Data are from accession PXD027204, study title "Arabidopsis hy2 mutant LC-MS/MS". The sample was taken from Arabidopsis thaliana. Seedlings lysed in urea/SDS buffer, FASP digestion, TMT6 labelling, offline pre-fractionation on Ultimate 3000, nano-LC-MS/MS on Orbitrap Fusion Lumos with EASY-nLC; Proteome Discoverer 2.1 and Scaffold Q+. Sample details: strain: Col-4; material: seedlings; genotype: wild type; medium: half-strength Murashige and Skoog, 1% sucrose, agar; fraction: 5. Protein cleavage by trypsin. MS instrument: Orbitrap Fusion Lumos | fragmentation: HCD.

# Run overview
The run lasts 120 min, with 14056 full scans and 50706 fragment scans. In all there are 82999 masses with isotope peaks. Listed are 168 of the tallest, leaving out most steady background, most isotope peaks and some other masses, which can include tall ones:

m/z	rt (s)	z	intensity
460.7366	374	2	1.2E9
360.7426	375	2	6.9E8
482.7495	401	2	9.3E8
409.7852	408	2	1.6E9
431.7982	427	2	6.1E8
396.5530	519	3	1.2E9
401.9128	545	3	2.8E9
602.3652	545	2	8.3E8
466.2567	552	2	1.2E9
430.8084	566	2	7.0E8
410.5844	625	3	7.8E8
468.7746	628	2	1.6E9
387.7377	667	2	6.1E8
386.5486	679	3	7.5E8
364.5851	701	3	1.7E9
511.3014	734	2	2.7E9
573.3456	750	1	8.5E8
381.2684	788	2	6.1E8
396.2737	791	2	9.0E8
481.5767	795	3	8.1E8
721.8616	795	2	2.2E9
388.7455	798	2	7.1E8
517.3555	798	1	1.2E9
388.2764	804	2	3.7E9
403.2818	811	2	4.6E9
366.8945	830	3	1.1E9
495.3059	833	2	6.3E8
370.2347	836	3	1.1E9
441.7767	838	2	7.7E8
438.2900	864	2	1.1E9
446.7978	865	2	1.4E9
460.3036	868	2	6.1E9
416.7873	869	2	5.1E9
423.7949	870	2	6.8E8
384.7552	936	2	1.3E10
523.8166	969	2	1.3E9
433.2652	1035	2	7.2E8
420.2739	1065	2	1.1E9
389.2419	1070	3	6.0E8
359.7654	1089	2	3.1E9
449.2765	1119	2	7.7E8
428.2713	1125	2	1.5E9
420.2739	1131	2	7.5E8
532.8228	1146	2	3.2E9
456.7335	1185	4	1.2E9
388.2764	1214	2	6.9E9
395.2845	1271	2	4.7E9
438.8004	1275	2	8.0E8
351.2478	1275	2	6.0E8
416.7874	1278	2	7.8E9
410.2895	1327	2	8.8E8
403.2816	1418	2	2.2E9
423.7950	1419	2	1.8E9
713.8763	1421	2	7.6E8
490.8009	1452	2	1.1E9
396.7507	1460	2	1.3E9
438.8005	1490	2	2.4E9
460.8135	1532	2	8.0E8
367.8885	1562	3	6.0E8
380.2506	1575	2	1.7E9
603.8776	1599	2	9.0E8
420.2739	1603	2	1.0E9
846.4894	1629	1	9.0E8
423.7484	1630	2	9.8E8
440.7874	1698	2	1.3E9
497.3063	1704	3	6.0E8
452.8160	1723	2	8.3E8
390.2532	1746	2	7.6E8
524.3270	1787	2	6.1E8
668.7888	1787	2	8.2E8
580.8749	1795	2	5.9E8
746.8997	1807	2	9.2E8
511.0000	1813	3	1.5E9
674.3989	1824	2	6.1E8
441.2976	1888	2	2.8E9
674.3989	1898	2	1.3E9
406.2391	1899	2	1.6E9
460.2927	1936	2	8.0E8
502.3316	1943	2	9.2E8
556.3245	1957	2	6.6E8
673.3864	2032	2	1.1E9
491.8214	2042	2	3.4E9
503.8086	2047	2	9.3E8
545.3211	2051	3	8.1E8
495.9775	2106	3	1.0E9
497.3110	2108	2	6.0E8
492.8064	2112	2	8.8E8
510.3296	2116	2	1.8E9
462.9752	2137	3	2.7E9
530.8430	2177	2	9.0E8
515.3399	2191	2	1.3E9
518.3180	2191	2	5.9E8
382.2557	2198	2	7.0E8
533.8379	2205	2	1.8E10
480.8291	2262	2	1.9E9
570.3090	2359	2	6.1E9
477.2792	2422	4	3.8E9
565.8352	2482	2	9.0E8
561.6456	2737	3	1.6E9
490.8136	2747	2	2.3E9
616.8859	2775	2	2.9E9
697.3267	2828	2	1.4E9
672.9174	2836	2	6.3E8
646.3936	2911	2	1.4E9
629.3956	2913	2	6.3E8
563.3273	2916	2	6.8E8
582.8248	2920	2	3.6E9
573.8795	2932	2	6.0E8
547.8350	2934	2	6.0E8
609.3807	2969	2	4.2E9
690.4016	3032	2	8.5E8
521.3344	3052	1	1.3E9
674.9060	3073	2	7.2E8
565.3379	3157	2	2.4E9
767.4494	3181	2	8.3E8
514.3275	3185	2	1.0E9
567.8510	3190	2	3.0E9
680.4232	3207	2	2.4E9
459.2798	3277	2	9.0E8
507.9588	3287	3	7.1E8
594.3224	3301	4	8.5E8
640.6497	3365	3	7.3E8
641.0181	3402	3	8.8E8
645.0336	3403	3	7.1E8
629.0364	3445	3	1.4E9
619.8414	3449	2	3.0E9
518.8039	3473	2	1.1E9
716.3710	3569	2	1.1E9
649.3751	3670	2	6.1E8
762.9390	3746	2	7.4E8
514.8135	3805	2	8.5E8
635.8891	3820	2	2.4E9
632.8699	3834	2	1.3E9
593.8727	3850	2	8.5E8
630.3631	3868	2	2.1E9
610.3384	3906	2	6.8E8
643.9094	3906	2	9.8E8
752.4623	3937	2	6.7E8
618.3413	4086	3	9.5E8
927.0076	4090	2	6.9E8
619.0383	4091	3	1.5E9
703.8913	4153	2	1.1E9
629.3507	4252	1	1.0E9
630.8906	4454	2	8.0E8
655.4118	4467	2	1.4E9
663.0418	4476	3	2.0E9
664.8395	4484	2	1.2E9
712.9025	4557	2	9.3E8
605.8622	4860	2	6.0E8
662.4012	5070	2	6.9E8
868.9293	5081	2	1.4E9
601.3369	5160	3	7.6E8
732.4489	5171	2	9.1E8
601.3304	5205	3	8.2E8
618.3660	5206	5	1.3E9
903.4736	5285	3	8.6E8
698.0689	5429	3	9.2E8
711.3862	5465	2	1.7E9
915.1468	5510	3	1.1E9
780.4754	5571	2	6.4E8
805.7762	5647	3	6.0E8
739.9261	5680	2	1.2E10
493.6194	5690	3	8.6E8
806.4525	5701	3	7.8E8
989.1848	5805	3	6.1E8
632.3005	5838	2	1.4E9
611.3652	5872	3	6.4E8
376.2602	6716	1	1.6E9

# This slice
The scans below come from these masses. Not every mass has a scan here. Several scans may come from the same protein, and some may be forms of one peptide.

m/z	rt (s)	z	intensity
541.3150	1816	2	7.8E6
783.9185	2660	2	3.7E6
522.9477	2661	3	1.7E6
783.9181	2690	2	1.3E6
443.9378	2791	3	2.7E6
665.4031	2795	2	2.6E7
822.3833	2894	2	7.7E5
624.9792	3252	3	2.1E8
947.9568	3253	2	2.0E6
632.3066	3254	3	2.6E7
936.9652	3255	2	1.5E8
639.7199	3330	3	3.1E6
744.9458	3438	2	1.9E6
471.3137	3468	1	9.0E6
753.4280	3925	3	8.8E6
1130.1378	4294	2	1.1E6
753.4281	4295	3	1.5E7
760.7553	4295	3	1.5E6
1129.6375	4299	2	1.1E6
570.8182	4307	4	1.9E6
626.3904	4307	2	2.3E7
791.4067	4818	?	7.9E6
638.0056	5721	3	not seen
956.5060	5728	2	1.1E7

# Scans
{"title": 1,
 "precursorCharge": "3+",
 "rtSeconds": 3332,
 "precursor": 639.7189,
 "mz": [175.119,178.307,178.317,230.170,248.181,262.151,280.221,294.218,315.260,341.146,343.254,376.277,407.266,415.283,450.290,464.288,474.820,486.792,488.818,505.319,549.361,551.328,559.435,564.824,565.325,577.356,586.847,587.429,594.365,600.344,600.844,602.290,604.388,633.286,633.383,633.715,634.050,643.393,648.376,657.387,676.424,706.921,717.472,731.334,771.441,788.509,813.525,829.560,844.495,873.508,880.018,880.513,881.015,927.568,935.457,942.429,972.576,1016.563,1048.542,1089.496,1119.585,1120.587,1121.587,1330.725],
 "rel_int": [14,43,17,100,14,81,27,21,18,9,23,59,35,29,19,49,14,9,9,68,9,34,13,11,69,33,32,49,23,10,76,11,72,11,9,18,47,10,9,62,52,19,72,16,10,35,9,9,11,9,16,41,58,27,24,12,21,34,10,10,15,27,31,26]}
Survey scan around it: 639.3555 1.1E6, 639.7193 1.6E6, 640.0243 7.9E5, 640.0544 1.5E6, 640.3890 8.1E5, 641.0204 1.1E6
Shortlist:
  (+229.16)-K(+229.16)PENW(+15.99)ALVEK(+229.16): 0.90
Source protein: adenosine kinase (AT9943_LOCUS18202, A0A7G2F5E9) (or a close relative)
Assignments:
230.170 → intact tag
294.218 → b1^2
341.146 → int(PEN)
376.277 → y1
407.266 → b3^2
464.288 → b4^2
486.792 → y6-H2O^2
505.319 → y2
559.435 → a1
565.325 → b5^2
587.429 → b1
600.844 → b6^2
604.388 → y3
633.715 → parent-H2O^3
634.050 → parent-NH3^3
648.376 → b7-H2O^2
657.387 → b7^2
706.921 → b8^2
717.472 → y4
771.441 → b9^2
788.509 → y5
813.525 → b3
927.568 → b4
972.576 → y6-H2O
1330.725 → y9

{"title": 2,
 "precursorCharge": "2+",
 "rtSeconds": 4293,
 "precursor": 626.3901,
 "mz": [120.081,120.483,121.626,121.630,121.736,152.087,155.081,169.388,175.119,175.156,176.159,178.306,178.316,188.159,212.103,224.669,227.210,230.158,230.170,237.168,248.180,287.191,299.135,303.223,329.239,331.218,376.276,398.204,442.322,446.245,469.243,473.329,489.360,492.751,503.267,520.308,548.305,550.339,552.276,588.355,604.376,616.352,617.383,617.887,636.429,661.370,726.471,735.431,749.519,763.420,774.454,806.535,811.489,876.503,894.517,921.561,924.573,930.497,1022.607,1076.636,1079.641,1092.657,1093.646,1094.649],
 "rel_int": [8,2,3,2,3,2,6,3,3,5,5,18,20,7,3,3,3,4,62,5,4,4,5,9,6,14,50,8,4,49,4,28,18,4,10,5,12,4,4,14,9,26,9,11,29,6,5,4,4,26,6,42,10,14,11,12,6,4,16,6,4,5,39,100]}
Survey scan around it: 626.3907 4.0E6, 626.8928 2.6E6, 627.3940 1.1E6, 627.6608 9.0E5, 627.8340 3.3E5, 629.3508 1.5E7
Shortlist:
  (+229.16)-TDGLFLK(+229.16): 0.99
Source protein: adenosine kinase (AT9943_LOCUS18202, A0A7G2F5E9)
Assignments:
120.081 → imm. F
230.170 → intact tag
303.223 → a1
331.218 → b1
376.276 → y1
446.245 → b2
489.360 → y2
503.267 → b3
588.355 → a4
616.352 → b4
617.383 → parent-H2O^2
617.887 → parent-H2O^2 iso1
636.429 → y3
749.519 → y4
763.420 → b5
806.535 → y5
876.503 → b6
921.561 → y6

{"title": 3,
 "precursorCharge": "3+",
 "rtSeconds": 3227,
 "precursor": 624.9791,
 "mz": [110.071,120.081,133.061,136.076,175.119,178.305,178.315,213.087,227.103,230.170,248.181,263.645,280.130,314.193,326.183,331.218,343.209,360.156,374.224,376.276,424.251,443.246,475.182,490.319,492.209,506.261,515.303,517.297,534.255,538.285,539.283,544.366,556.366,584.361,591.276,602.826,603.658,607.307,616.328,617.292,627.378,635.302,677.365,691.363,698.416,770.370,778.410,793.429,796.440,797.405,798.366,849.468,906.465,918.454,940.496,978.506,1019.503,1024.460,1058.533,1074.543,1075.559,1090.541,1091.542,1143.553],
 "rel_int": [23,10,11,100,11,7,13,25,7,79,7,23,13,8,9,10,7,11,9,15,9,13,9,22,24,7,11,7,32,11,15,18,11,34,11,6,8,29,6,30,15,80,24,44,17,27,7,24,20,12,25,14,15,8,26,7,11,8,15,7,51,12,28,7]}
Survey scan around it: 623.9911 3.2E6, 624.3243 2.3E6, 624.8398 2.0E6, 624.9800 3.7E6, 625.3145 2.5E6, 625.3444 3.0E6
Shortlist:
  (+229.16)-SGC(+57.02)TYPEK(+229.16)PDFN: 0.99
Source protein: adenosine kinase (AT9943_LOCUS18202, A0A7G2F5E9) (or a close relative)
Assignments:
120.081 → imm. F
133.061 → y1
136.076 → imm. Y
213.087 → int(PD)
227.103 → int(PE)
230.170 → intact tag
280.130 → y2
360.156 → int(PDF)
374.224 → b2
475.182 → y4-NH3
492.209 → y4
506.261 → a3
534.255 → b3
538.285 → y7^2
584.361 → int(PEK(+229.16))
607.307 → a4
617.292 → b4-H2O
635.302 → b4
691.363 → b8^2
770.370 → a5
796.440 → int(PEK(+229.16)PD)
797.405 → b10^2
798.366 → b5
849.468 → y5
978.506 → y6
1024.460 → b7
1058.533 → y7-NH3
1075.559 → y7

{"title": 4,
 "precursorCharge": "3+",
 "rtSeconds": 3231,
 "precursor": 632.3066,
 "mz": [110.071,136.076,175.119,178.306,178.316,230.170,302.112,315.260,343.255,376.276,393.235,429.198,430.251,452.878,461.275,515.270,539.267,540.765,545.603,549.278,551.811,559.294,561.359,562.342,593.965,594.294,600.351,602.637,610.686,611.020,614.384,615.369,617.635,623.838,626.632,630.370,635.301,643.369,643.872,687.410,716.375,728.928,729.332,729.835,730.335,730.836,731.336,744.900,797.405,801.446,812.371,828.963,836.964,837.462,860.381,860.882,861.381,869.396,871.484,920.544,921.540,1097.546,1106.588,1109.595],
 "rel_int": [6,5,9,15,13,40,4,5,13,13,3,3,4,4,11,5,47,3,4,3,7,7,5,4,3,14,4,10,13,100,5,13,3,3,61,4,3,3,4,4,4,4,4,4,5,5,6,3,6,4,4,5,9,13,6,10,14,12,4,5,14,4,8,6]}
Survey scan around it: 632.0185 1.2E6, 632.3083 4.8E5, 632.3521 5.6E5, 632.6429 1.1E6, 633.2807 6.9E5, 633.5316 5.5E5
Shortlist: unknown

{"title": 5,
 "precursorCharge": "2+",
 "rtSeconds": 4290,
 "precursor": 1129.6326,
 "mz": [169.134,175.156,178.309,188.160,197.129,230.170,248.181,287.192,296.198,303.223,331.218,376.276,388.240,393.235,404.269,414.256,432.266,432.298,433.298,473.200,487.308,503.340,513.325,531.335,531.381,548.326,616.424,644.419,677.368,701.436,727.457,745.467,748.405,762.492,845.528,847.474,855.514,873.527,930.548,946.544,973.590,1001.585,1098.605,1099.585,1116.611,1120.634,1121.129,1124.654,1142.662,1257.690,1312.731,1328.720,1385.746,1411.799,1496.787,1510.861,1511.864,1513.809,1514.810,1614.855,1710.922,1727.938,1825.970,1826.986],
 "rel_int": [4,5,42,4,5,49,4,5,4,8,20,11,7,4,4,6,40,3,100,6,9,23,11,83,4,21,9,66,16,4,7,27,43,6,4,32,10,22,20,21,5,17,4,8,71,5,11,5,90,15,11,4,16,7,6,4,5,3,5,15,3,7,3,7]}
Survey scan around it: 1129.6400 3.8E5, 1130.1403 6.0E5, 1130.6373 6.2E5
Shortlist:
  (+229.16)-TTVITQGADPVVVAEDGK(+229.16): 0.99
Source protein: adenosine kinase (AT9943_LOCUS18202, A0A7G2F5E9) (or a close relative)
Assignments:
169.134 → int(PV-CO)
197.129 → int(PV)
230.170 → intact tag
296.198 → int(PVV)
303.223 → a1
331.218 → b1
376.276 → y1
404.269 → a2
414.256 → b2-H2O
432.266 → b2
433.298 → y2
503.340 → a3
513.325 → b3-H2O
531.335 → b3
548.326 → y3
616.424 → a4
644.419 → b4
677.368 → y4
727.457 → b5-H2O
745.467 → b5
748.405 → y5
845.528 → a6
847.474 → y6
855.514 → b6-H2O
873.527 → b6
930.548 → b7
946.544 → y7
973.590 → a8
1001.585 → b8
1098.605 → b9-H2O
1099.585 → b9-NH3
1116.611 → b9
1120.634 → parent-H2O^2
1121.129 → parent-NH3^2
1124.654 → y9-H2O
1142.662 → y9
1257.690 → y10
1312.731 → b11
1328.720 → y11
1385.746 → y12
1411.799 → b12
1496.787 → y13-NH3
1510.861 → b13
1511.864 → b13 iso1
1513.809 → y13
1514.810 → y13 iso1
1614.855 → y14
1727.938 → y15
1825.970 → b16
1826.986 → b16 iso1

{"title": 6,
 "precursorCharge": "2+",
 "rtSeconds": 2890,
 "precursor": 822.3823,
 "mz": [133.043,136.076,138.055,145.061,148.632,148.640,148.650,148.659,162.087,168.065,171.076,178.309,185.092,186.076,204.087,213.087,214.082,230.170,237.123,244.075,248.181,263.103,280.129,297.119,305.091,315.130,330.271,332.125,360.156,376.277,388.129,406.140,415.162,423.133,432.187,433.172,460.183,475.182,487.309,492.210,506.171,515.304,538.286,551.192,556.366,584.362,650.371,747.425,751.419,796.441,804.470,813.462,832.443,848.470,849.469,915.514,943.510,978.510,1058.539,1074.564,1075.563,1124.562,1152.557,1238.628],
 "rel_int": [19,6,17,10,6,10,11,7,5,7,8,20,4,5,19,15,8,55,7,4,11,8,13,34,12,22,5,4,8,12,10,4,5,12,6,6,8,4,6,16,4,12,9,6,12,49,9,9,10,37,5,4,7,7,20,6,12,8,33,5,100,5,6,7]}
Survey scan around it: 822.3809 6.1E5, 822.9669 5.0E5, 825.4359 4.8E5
Relative to scan 3, this peptide measures about 229.17 Da lighter. The peaks in common include scan 3's y2, y4, y5, y6, y7 and y7^2. Shifted by that mass: that scan's b2 to 145.061, b3 to 305.091, b4 to 406.140.
Shortlist:
  SGC(+57.02)TYPEK(+229.16)PDFN: 0.99
Source protein: adenosine kinase (AT9943_LOCUS18202, A0A7G2F5E9) (or a close relative)
Assignments:
133.043 → imm. C(cam)
136.076 → imm. Y
145.061 → b2
230.170 → intact tag
263.103 → y2-NH3
280.129 → y2
305.091 → b3
360.156 → int(PDF)
388.129 → b4-H2O
406.140 → b4
475.182 → y4-NH3
492.210 → y4
538.286 → y7^2
551.192 → b5-H2O
584.362 → int(PEK(+229.16))
747.425 → int(YPEK(+229.16))
796.441 → int(PEK(+229.16)PD)
832.443 → y5-NH3
849.469 → y5
943.510 → int(PEK(+229.16)PDF)
978.510 → y6
1058.539 → y7-NH3
1075.563 → y7
1124.562 → a8
1152.557 → b8
1238.628 → y8

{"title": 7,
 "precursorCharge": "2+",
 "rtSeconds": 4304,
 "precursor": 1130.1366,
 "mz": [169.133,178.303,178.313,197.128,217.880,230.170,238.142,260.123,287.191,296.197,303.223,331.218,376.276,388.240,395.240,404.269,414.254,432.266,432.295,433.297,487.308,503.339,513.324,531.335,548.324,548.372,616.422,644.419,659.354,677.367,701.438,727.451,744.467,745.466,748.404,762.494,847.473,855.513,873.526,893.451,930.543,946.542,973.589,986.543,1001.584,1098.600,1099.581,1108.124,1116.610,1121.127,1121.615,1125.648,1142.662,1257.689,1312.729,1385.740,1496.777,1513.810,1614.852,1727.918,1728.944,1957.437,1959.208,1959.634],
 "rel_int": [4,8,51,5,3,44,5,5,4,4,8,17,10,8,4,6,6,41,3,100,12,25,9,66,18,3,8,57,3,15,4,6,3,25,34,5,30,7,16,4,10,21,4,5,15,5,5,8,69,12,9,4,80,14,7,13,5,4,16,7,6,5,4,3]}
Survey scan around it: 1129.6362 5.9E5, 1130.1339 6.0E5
Shortlist:
  (+229.16)-TTVITQGADPVVVAEDGK(+229.16) as its M+1 isotope: 0.99
Source protein: adenosine kinase (AT9943_LOCUS18202, A0A7G2F5E9) (or a close relative)
Assignments:
169.133 → int(PV-CO)
197.128 → int(PV)
230.170 → intact tag
296.197 → int(PVV)
303.223 → a1
331.218 → b1
376.276 → y1
404.269 → a2
414.254 → b2-H2O
432.266 → b2
433.297 → y2
503.339 → a3
513.324 → b3-H2O
531.335 → b3
548.324 → y3
616.422 → a4
644.419 → b4
659.354 → y4-H2O
677.367 → y4
727.451 → b5-H2O
745.466 → b5
748.404 → y5
847.473 → y6
855.513 → b6-H2O
873.526 → b6
930.543 → b7
946.542 → y7
973.589 → a8
1001.584 → b8
1098.600 → b9-H2O
1099.581 → b9-NH3
1116.610 → b9
1121.127 → parent-NH3^2
1142.662 → y9
1257.689 → y10
1312.729 → b11
1385.740 → y12
1496.777 → y13-NH3
1513.810 → y13
1614.852 → y14

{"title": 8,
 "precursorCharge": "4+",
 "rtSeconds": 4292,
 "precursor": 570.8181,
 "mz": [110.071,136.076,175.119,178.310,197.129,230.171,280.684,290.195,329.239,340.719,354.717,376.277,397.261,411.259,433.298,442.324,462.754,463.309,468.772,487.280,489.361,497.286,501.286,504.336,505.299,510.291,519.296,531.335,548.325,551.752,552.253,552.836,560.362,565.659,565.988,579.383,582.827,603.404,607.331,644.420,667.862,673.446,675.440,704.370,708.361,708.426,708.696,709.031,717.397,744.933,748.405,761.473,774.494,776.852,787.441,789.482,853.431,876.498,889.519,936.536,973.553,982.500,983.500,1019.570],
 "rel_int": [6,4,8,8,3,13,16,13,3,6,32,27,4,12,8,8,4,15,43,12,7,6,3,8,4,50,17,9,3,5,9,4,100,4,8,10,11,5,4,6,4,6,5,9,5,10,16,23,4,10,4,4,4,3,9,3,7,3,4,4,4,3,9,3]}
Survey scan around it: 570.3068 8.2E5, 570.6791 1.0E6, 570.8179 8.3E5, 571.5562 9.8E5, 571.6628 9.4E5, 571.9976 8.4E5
Shortlist:
  (+229.16)-TTVITQGADPVVVAEDGK(+229.16) plus a sodium ion in place of a proton (+21.982 Da), site not determined: 0.40
  other: 0.60
Source protein: adenosine kinase (AT9943_LOCUS18202, A0A7G2F5E9) (or a close relative), if the peptide is right
Assignments:
230.171 → intact tag
376.277 → y1
433.298 → y2
531.335 → b3
548.325 → y3
644.420 → b4
704.370 → y12^2
748.405 → y5

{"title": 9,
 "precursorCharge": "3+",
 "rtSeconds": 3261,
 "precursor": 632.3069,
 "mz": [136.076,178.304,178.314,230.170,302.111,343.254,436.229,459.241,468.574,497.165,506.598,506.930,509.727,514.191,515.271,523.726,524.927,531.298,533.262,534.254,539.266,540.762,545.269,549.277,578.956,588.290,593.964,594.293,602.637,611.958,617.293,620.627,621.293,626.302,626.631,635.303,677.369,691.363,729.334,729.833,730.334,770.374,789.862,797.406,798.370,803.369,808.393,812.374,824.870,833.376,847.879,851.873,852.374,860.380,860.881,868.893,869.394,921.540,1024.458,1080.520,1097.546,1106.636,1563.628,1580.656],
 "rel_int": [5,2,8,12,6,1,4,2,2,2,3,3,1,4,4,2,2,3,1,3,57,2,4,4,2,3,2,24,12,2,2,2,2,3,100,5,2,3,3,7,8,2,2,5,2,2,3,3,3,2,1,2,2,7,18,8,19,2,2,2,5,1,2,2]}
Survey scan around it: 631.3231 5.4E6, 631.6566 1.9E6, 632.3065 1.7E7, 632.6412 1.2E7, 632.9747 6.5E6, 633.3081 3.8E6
Relative to scan 3, the neutral mass is about 21.98 Da heavier. The peaks in common include scan 3's b3, b4, b5, b7 and b8^2. Shifted by that mass, divided by the ion's charge: scan 3's b10^2 to 808.393, y4 to 514.191, y7 to 1097.546, y7^2 to 549.277.
Shortlist:
  (+229.16)-SGC(+57.02)TYPEK(+229.16)PDFN and a sodium ion in place of a proton (+21.982 Da), position not fixed by the fragments: 0.75
  other: 0.25
Source protein: adenosine kinase (AT9943_LOCUS18202, A0A7G2F5E9) (or a close relative), if the peptide is right
Assignments:
136.076 → imm. Y
230.170 → intact tag
436.229 → y5^2
497.165 → y4-NH3
514.191 → y4
534.254 → b3
540.762 → y7-NH3^2
549.277 → y7^2
617.293 → b4-H2O
626.302 → parent-H2O^3
626.631 → parent-NH3^3
635.303 → b4
691.363 → b8^2
770.374 → a5
789.862 → y11^2
798.370 → b5
808.393 → b10^2
1024.458 → b7
1080.520 → y7-NH3
1097.546 → y7

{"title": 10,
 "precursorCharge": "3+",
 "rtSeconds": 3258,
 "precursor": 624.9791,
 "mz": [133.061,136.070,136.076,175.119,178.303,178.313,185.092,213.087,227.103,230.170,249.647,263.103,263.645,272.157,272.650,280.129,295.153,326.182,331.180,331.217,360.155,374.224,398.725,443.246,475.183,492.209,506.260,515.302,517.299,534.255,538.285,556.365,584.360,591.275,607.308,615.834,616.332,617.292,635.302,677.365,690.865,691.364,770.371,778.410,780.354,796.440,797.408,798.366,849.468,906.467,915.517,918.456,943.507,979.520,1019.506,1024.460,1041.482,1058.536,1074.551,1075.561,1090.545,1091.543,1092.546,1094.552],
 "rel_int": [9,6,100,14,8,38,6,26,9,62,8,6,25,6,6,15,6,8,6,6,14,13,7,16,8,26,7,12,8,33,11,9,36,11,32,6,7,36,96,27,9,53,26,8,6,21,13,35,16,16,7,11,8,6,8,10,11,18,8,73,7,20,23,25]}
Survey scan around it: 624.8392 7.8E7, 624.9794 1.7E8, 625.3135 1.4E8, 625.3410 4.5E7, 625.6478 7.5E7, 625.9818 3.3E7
The same precursor as scan 3. Recurring here: that scan's b8^2, b10^2, y1, y2, y4, y5, y7 and y7^2.
Shortlist:
  (+229.16)-SGC(+57.02)TYPEK(+229.16)PDFN: 0.99
Source protein: adenosine kinase (AT9943_LOCUS18202, A0A7G2F5E9) (or a close relative)
Assignments:
133.061 → y1
136.076 → imm. Y
185.092 → int(PD-CO)
213.087 → int(PD)
227.103 → int(PE)
230.170 → intact tag
263.103 → y2-NH3
280.129 → y2
360.155 → int(PDF)
374.224 → b2
475.183 → y4-NH3
492.209 → y4
506.260 → a3
534.255 → b3
538.285 → y7^2
584.360 → int(PEK(+229.16))
607.308 → a4
617.292 → b4-H2O
635.302 → b4
691.364 → b8^2
770.371 → a5
780.354 → b5-H2O
796.440 → int(PEK(+229.16)PD)
797.408 → b10^2
798.366 → b5
849.468 → y5
943.507 → int(PEK(+229.16)PDF)
1024.460 → b7
1058.536 → y7-NH3
1075.561 → y7

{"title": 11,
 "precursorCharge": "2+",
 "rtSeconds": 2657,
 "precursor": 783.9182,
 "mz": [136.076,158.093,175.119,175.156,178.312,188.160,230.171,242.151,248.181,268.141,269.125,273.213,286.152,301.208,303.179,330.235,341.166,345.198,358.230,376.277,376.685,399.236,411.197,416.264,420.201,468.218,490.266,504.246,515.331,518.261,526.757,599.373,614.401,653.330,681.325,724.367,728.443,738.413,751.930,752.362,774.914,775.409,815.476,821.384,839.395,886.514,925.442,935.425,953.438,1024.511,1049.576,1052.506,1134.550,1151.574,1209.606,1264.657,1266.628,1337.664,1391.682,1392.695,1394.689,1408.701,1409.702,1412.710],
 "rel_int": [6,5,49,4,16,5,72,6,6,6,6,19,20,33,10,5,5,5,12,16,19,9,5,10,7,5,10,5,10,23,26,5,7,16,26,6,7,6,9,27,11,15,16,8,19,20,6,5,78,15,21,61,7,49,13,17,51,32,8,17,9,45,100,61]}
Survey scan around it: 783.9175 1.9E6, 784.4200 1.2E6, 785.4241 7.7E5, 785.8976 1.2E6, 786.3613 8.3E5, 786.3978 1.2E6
Shortlist:
  (+229.16)-AGC(+57.02)YASNVVIQR: 0.99
Source protein: adenosine kinase (AT9943_LOCUS18202, A0A7G2F5E9) (or a close relative)
Assignments:
136.076 → imm. Y
158.093 → y1-NH3
175.119 → y1
230.171 → intact tag
242.151 → int(IQ)
273.213 → a1
286.152 → y2-NH3
301.208 → b1
303.179 → y2
330.235 → a2
358.230 → b2
399.236 → y3-NH3
416.264 → y3
490.266 → a3
515.331 → y4
518.261 → b3
614.401 → y5
653.330 → a4
681.325 → b4
724.367 → a5
728.443 → y6
752.362 → b5
774.914 → parent-H2O^2
775.409 → parent-NH3^2
815.476 → y7
821.384 → b6-H2O
839.395 → b6
886.514 → y8
925.442 → a7
935.425 → b7-H2O
953.438 → b7
1024.511 → a8
1049.576 → y9
1052.506 → b8
1134.550 → b9-NH3
1151.574 → b9
1209.606 → y10
1264.657 → b10
1266.628 → y11

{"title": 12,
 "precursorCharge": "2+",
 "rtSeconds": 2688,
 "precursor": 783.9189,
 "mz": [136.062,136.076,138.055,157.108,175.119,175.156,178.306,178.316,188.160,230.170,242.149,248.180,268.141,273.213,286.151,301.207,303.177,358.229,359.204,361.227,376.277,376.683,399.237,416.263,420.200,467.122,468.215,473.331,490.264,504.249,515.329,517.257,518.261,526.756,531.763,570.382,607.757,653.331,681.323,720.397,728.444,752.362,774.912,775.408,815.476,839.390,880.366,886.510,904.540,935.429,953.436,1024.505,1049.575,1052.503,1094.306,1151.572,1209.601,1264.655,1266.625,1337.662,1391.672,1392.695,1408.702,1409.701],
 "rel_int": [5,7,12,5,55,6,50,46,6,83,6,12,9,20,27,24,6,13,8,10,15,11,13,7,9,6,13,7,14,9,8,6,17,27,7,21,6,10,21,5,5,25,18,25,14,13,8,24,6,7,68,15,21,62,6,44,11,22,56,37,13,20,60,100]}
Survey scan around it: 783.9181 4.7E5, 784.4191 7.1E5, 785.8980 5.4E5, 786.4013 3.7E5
Same precursor as scan 11. Recurring here: scan 11's y3, y4, y6, y7, y8, y9, y10 and y11.
Shortlist:
  (+229.16)-AGC(+57.02)YASNVVIQR: 0.99
Source protein: adenosine kinase (AT9943_LOCUS18202, A0A7G2F5E9) (or a close relative)
Assignments:
136.076 → imm. Y
157.108 → y1-H2O
175.119 → y1
230.170 → intact tag
242.149 → int(IQ)
273.213 → a1
286.151 → y2-NH3
301.207 → b1
303.177 → y2
358.229 → b2
399.237 → y3-NH3
416.263 → y3
490.264 → a3
515.329 → y4
518.261 → b3
653.331 → a4
681.323 → b4
728.444 → y6
752.362 → b5
774.912 → parent-H2O^2
775.408 → parent-NH3^2
815.476 → y7
839.390 → b6
886.510 → y8
935.429 → b7-H2O
953.436 → b7
1024.505 → a8
1049.575 → y9
1052.503 → b8
1151.572 → b9
1209.601 → y10
1264.655 → b10
1266.625 → y11

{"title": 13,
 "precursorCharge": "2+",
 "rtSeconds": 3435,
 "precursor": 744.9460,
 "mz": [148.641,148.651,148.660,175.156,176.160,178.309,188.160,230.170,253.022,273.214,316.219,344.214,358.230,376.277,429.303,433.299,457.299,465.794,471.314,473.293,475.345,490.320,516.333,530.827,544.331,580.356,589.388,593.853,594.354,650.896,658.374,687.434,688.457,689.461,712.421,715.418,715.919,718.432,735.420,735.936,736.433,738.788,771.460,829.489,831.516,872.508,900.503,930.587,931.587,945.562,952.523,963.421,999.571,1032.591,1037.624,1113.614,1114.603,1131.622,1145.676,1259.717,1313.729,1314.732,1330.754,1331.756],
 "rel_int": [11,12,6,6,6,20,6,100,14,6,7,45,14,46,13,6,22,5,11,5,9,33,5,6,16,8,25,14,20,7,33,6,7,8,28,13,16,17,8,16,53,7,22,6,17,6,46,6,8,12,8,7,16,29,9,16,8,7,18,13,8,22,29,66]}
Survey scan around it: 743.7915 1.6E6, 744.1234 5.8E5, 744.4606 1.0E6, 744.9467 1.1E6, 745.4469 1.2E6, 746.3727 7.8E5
Shortlist:
  (+229.16)-NLSNLEVNK(+229.16): 0.99
Source protein: Cytosolic sulfotransferase 11 (SOT11, Q8RV79)
Assignments:
230.170 → intact tag
316.219 → a1
344.214 → b1
376.277 → y1
429.303 → a2
457.299 → b2
473.293 → y2-NH3
490.320 → y2
516.333 → a3
544.331 → b3
589.388 → y3
658.374 → b4
718.432 → y4
735.936 → parent-H2O^2
736.433 → parent-NH3^2
771.460 → b5
831.516 → y5
872.508 → a6
900.503 → b6
945.562 → y6
999.571 → b7
1032.591 → y7
1113.614 → b8
1145.676 → y8

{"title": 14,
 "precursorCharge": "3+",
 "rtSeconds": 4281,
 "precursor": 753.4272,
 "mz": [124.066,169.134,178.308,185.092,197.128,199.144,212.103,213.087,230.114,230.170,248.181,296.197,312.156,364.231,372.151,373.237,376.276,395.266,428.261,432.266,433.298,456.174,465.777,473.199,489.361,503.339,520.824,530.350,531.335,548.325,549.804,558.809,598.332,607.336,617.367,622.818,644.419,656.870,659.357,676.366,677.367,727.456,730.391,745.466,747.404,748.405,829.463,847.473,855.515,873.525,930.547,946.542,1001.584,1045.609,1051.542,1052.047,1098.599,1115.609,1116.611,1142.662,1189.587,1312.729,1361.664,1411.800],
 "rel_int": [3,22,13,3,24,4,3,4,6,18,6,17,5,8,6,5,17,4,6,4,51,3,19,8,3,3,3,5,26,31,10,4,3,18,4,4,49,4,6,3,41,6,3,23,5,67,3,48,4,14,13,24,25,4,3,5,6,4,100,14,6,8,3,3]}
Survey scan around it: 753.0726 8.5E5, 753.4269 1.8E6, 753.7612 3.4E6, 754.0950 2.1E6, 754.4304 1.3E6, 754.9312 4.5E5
Same neutral mass as scan 5, at another charge and at about the same time. Shared peaks include that scan's y1, y2, y3, y4, y5, y6, y7 and y9.
Shortlist:
  (+229.16)-TTVITQGADPVVVAEDGK(+229.16): 0.99
Source protein: adenosine kinase (AT9943_LOCUS18202, A0A7G2F5E9) (or a close relative)
Assignments:
169.134 → int(PV-CO)
185.092 → int(DP-CO)
197.128 → int(PV)
199.144 → int(VV)
212.103 → int(TQ-H2O)
213.087 → int(DP)
230.114 → int(TQ)
230.170 → intact tag
296.197 → int(PVV)
312.156 → int(DPV)
372.151 → int(QGAD)
376.276 → y1
395.266 → int(PVVV)
432.266 → b2
433.298 → y2
503.339 → a3
531.335 → b3
548.325 → y3
644.419 → b4
659.357 → y4-H2O
677.367 → y4
727.456 → b5-H2O
730.391 → y5-H2O
745.466 → b5
748.405 → y5
829.463 → y6-H2O
847.473 → y6
855.515 → b6-H2O
873.525 → b6
930.547 → b7
946.542 → y7
1001.584 → b8
1045.609 → y8
1098.599 → b9-H2O
1116.611 → b9
1142.662 → y9
1312.729 → b11
1411.800 → b12

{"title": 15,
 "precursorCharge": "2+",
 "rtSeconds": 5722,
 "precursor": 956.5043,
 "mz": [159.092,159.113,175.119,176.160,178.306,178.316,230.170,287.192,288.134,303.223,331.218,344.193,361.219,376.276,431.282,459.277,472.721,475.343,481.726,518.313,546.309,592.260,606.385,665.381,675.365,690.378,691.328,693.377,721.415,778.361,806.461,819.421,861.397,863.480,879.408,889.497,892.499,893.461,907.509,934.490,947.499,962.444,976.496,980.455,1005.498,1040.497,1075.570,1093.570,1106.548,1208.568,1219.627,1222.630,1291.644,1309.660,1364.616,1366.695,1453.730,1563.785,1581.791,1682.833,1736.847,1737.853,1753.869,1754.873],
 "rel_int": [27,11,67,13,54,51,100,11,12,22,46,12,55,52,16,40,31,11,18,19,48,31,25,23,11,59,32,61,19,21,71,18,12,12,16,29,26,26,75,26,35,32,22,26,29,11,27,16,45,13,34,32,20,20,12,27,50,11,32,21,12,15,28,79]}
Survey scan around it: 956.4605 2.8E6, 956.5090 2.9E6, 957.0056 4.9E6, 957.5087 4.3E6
Shortlist:
  (+229.16)-TQSFLTWESLESVR: 0.99
Source protein: adenosine kinase (AT9943_LOCUS18202, A0A7G2F5E9)
Assignments:
159.092 → imm. W
175.119 → y1
230.170 → intact tag
288.134 → int(TW)
303.223 → a1
331.218 → b1
344.193 → y3-NH3
361.219 → y3
431.282 → a2
459.277 → b2
518.313 → a3
546.309 → b3
665.381 → a4
675.365 → b4-H2O
690.378 → y6
693.377 → b4
806.461 → b5
819.421 → y7
889.497 → b6-H2O
907.509 → b6
947.499 → parent-H2O^2
1005.498 → y8
1075.570 → b7-H2O
1106.548 → y9
1219.627 → y10
1222.630 → b8
1291.644 → b9-H2O
1309.660 → b9
1366.695 → y11
1453.730 → y12
1563.785 → y13-H2O
1581.791 → y13
Another precursor seems to contribute: (+229.16)-C(+57.02)SDVSTTIDSSLTMVM(+15.99)GDDMVK(+229.16) (3+), giving y1 376.276, y2 475.343, b3 592.260, y3 606.385, b4 691.328, y4 721.415, b5 778.361, b6 879.408, y6 893.461, b7 980.455, y7 1040.497, b9 1208.568

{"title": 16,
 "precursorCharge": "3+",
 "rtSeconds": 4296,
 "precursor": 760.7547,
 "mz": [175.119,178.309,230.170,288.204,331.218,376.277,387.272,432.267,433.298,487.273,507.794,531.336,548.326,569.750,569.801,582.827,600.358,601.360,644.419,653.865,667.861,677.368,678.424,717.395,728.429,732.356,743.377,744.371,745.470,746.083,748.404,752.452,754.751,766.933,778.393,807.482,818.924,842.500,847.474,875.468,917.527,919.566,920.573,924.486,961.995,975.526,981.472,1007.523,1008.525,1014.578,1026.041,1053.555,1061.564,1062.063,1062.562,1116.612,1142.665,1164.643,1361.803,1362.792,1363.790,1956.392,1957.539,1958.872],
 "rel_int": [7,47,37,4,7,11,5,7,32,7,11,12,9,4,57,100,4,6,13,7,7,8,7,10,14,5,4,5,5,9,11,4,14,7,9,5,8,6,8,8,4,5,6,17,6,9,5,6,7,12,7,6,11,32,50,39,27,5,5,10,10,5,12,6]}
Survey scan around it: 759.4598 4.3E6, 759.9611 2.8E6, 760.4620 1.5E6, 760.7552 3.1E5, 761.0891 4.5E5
Shortlist: unidentified

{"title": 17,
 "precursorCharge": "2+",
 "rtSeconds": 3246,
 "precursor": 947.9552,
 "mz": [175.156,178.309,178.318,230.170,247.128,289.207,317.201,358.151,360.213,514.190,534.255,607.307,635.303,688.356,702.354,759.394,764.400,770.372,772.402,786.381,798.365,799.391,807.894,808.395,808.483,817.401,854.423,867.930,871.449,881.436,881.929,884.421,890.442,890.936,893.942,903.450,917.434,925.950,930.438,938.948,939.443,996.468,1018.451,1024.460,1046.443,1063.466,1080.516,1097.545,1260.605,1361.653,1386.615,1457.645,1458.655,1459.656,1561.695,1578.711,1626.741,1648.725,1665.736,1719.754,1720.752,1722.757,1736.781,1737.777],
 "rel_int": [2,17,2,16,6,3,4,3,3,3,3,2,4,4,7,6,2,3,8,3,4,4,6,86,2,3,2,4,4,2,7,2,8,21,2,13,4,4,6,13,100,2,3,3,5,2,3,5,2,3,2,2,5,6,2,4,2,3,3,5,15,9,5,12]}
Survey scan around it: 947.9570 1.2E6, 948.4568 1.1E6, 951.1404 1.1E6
Compared with scan 3, this peptide measures about 21.98 Da heavier. The peaks in common include scan 3's b3, b4, b5 and b7. Shifted by that mass, divided by the ion's charge: scan 3's b10^2 to 808.395, y4 to 514.190, y5 to 871.449, y7 to 1097.545.
Shortlist:
  (+229.16)-SGC(+57.02)TYPEK(+229.16)PDFN with a sodium ion in place of a proton (+21.982 Da); the site is not settled: 0.90
Source protein: adenosine kinase (AT9943_LOCUS18202, A0A7G2F5E9) (or a close relative)
Assignments:
230.170 → intact tag
289.207 → a1
317.201 → b1
514.190 → y4
534.255 → b3
607.307 → a4
635.303 → b4
770.372 → a5
798.365 → b5
799.391 → b10-H2O^2
808.395 → b10^2
854.423 → y5-NH3
871.449 → y5
881.929 → b11^2
938.948 → parent-H2O^2
939.443 → parent-NH3^2
996.468 → a7
1024.460 → b7
1080.516 → y7-NH3
1097.545 → y7
1260.605 → y8
1361.653 → y9
1561.695 → y11-NH3
1578.711 → y11

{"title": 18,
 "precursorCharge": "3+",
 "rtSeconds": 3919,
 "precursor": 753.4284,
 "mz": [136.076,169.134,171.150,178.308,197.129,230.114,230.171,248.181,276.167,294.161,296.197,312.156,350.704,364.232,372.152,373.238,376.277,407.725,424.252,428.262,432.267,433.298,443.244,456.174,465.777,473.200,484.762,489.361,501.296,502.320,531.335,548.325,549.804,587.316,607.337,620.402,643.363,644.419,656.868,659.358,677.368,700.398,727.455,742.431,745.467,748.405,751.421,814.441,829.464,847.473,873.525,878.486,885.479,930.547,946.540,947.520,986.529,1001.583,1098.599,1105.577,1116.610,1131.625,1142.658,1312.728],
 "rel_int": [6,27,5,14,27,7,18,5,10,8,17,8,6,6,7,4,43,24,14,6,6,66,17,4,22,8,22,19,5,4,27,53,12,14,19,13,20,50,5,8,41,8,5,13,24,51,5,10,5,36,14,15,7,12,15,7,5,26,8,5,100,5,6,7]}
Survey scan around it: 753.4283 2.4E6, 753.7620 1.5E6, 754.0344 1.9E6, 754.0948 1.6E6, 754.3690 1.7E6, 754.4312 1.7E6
Same precursor as scan 14, but 6 min earlier. The peaks in common include scan 14's y1, y2, y3, y4, y5, y6, y7 and y9.
Shortlist:
  (+229.16)-TTVITQGADPVVVAEDGK(+229.16): 0.99
Source protein: adenosine kinase (AT9943_LOCUS18202, A0A7G2F5E9) (or a close relative)
Assignments:
169.134 → int(PV-CO)
197.129 → int(PV)
230.114 → int(TQ)
230.171 → intact tag
296.197 → int(PVV)
312.156 → int(DPV)
372.152 → int(QGAD)
376.277 → y1
432.267 → b2
433.298 → y2
531.335 → b3
548.325 → y3
644.419 → b4
659.358 → y4-H2O
677.368 → y4
727.455 → b5-H2O
745.467 → b5
748.405 → y5
829.464 → y6-H2O
847.473 → y6
873.525 → b6
930.547 → b7
946.540 → y7
1001.583 → b8
1098.599 → b9-H2O
1116.610 → b9
1142.658 → y9
1312.728 → b11

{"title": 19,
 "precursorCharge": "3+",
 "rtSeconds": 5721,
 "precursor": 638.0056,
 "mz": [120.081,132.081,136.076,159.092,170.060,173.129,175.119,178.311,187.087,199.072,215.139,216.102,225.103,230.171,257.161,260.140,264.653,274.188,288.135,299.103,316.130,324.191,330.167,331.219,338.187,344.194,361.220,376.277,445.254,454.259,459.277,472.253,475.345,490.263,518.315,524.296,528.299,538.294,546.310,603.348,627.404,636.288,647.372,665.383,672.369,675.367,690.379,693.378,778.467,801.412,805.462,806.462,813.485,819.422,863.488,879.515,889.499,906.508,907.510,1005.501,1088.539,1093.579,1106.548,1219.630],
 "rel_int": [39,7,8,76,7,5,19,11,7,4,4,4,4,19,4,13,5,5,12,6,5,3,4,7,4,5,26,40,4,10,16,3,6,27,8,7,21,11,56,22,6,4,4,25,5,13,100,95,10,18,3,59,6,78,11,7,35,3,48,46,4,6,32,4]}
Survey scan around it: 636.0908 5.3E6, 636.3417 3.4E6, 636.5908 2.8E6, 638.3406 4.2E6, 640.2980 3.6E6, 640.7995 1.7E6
Same neutral mass as scan 15, in a different charge state and at about the same time. Recurring here: that scan's b6, y1, y3, y6, y7, y8, y9 and y10.
Shortlist:
  (+229.16)-TQSFLTWESLESVR: 0.99
Source protein: adenosine kinase (AT9943_LOCUS18202, A0A7G2F5E9)
Assignments:
120.081 → imm. F
159.092 → imm. W
175.119 → y1
215.139 → int(LT)
230.171 → intact tag
257.161 → y2-NH3
260.140 → int(TW-CO)
274.188 → y2
288.135 → int(TW)
316.130 → int(WE)
330.167 → int(ESL)
331.219 → b1
344.194 → y3-NH3
361.220 → y3
459.277 → b2
472.253 → y4-H2O
490.263 → y4
518.315 → a3
528.299 → b3-H2O
546.310 → b3
603.348 → y5
665.383 → a4
672.369 → y6-H2O
675.367 → b4-H2O
690.379 → y6
693.378 → b4
778.467 → a5
801.412 → y7-H2O
806.462 → b5
819.422 → y7
879.515 → a6
889.499 → b6-H2O
907.510 → b6
1005.501 → y8
1088.539 → y9-H2O
1106.548 → y9
1219.630 → y10

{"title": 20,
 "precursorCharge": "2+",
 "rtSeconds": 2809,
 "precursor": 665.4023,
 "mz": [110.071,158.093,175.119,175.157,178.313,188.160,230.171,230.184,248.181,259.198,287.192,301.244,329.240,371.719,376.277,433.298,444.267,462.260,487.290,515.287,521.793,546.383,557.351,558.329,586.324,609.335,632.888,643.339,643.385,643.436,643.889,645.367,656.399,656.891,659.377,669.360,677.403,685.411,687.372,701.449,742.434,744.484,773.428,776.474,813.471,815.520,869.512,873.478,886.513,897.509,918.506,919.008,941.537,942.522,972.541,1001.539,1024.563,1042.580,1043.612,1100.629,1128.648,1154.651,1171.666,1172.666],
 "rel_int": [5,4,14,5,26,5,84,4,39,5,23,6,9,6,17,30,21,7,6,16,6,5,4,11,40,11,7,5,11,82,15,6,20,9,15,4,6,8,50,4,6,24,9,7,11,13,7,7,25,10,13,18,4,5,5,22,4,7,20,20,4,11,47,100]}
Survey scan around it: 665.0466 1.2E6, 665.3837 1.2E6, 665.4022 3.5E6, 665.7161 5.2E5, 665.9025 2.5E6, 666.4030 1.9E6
Shortlist:
  (+229.16)-GPMATPIGK(+229.16): 0.99
Source protein: adenosine kinase (AT9943_LOCUS18202, A0A7G2F5E9) (or a close relative)
Assignments:
230.171 → intact tag
259.198 → a1
287.192 → b1
376.277 → y1
433.298 → y2
487.290 → a3
515.287 → b3
546.383 → y3
558.329 → a4
586.324 → b4
643.436 → y4
656.399 → parent-H2O^2
656.891 → parent-NH3^2
659.377 → a5
669.360 → b5-H2O
687.372 → b5
744.484 → y5
815.520 → y6
869.512 → a7
897.509 → b7
1043.612 → y8
Another precursor seems to contribute: (+229.16)-VDIQGAQTLR (2+), giving y1 175.119, b2 444.267, b3 557.351, y6 645.367, b4 685.411, b5 742.434, y7 773.428, b6 813.471, y8 886.513, y9 1001.539, b8 1042.580

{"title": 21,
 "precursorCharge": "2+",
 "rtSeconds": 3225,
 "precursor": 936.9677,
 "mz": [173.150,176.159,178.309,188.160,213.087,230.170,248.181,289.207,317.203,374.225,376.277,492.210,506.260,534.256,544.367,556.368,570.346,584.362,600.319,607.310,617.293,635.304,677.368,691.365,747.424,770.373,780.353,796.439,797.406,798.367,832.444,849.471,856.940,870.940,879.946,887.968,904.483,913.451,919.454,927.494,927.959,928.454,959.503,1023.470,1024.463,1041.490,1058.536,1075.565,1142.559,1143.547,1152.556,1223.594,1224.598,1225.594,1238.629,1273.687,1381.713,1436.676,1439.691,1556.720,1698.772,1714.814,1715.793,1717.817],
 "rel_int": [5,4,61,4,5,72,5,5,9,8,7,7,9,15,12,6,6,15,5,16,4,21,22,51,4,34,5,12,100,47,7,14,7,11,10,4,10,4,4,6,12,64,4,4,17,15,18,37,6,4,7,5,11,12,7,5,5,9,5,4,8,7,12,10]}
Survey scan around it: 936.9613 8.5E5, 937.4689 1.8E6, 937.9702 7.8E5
Same neutral mass as scan 3, at another charge and at about the same time. Recurring here: that scan's b4, b5, b7, b8^2, b10^2, y4, y5 and y7.
Shortlist:
  (+229.16)-SGC(+57.02)TYPEK(+229.16)PDFN: 0.99
Source protein: adenosine kinase (AT9943_LOCUS18202, A0A7G2F5E9) (or a close relative)
Assignments:
213.087 → int(PD)
230.170 → intact tag
289.207 → a1
317.203 → b1
374.225 → b2
492.210 → y4
506.260 → a3
534.256 → b3
570.346 → int(K(+229.16)PD)
584.362 → int(PEK(+229.16))
607.310 → a4
617.293 → b4-H2O
635.304 → b4
691.365 → b8^2
747.424 → int(YPEK(+229.16))
770.373 → a5
780.353 → b5-H2O
796.439 → int(PEK(+229.16)PD)
797.406 → b10^2
798.367 → b5
832.444 → y5-NH3
849.471 → y5
870.940 → b11^2
927.959 → parent-H2O^2
928.454 → parent-NH3^2
1024.463 → b7
1058.536 → y7-NH3
1075.565 → y7
1238.629 → y8
1381.713 → b8
1556.720 → y11

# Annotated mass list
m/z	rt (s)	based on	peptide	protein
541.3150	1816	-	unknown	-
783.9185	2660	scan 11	(+229.16)-AGC(+57.02)YASNVVIQR	adenosine kinase (A0A7G2F5E9) (or a close relative)
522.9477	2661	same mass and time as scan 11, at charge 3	(+229.16)-AGC(+57.02)YASNVVIQR	adenosine kinase (A0A7G2F5E9) (or a close relative)
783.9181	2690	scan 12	(+229.16)-AGC(+57.02)YASNVVIQR	adenosine kinase (A0A7G2F5E9) (or a close relative)
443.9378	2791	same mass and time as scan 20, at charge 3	(+229.16)-GPMATPIGK(+229.16)	adenosine kinase (A0A7G2F5E9) (or a close relative)
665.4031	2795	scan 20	(+229.16)-GPMATPIGK(+229.16)	adenosine kinase (A0A7G2F5E9) (or a close relative)
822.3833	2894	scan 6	SGC(+57.02)TYPEK(+229.16)PDFN	adenosine kinase (A0A7G2F5E9) (or a close relative)
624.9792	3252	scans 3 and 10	(+229.16)-SGC(+57.02)TYPEK(+229.16)PDFN	adenosine kinase (A0A7G2F5E9) (or a close relative)
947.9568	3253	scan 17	(+229.16)-SGC(+57.02)TYPEK(+229.16)PDFN + a sodium ion in place of a proton (+21.982 Da) (site open)	adenosine kinase (A0A7G2F5E9) (or a close relative)
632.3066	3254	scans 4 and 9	(+229.16)-SGC(+57.02)TYPEK(+229.16)PDFN plus a sodium ion in place of a proton (+21.982 Da), site not determined (uncertain)	adenosine kinase (A0A7G2F5E9) (or a close relative), if the peptide is right
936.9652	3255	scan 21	(+229.16)-SGC(+57.02)TYPEK(+229.16)PDFN	adenosine kinase (A0A7G2F5E9) (or a close relative)
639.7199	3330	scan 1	(+229.16)-K(+229.16)PENW(+15.99)ALVEK(+229.16)	adenosine kinase (A0A7G2F5E9) (or a close relative)
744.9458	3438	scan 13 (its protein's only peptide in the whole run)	(+229.16)-NLSNLEVNK(+229.16)	SOT11 (rests on one peptide)
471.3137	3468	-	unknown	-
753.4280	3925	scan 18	(+229.16)-TTVITQGADPVVVAEDGK(+229.16)	adenosine kinase (A0A7G2F5E9) (or a close relative)
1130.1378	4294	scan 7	(+229.16)-TTVITQGADPVVVAEDGK(+229.16) as its M+1 isotope	adenosine kinase (A0A7G2F5E9) (or a close relative)
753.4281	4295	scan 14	(+229.16)-TTVITQGADPVVVAEDGK(+229.16)	adenosine kinase (A0A7G2F5E9) (or a close relative)
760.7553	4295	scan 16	unknown	-
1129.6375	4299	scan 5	(+229.16)-TTVITQGADPVVVAEDGK(+229.16)	adenosine kinase (A0A7G2F5E9) (or a close relative)
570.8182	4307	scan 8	(+229.16)-TTVITQGADPVVVAEDGK(+229.16) with a sodium ion in place of a proton (+21.982 Da) (unlocalised) (only a guess)	adenosine kinase (A0A7G2F5E9) (or a close relative), if the peptide is right
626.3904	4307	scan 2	(+229.16)-TDGLFLK(+229.16)	adenosine kinase (A0A7G2F5E9)
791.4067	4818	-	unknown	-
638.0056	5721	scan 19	(+229.16)-TQSFLTWESLESVR	adenosine kinase (A0A7G2F5E9)
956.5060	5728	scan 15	(+229.16)-TQSFLTWESLESVR	adenosine kinase (A0A7G2F5E9)

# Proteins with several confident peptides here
- Scans 1, 2, 3, 5, 6, 7, 10, 11, 12, 14, 15, 17, 18, 19, 20 and 21: 7 peptides of adenosine kinase (AT9943_LOCUS18202, A0A7G2F5E9). These scans cover residues 88-101, 109-117, 219-225, 512-521, 616-633 and 677-700 of its 700 residues. 5 of the peptides could also come from a close relative. Scans 8 and 9 may belong here too.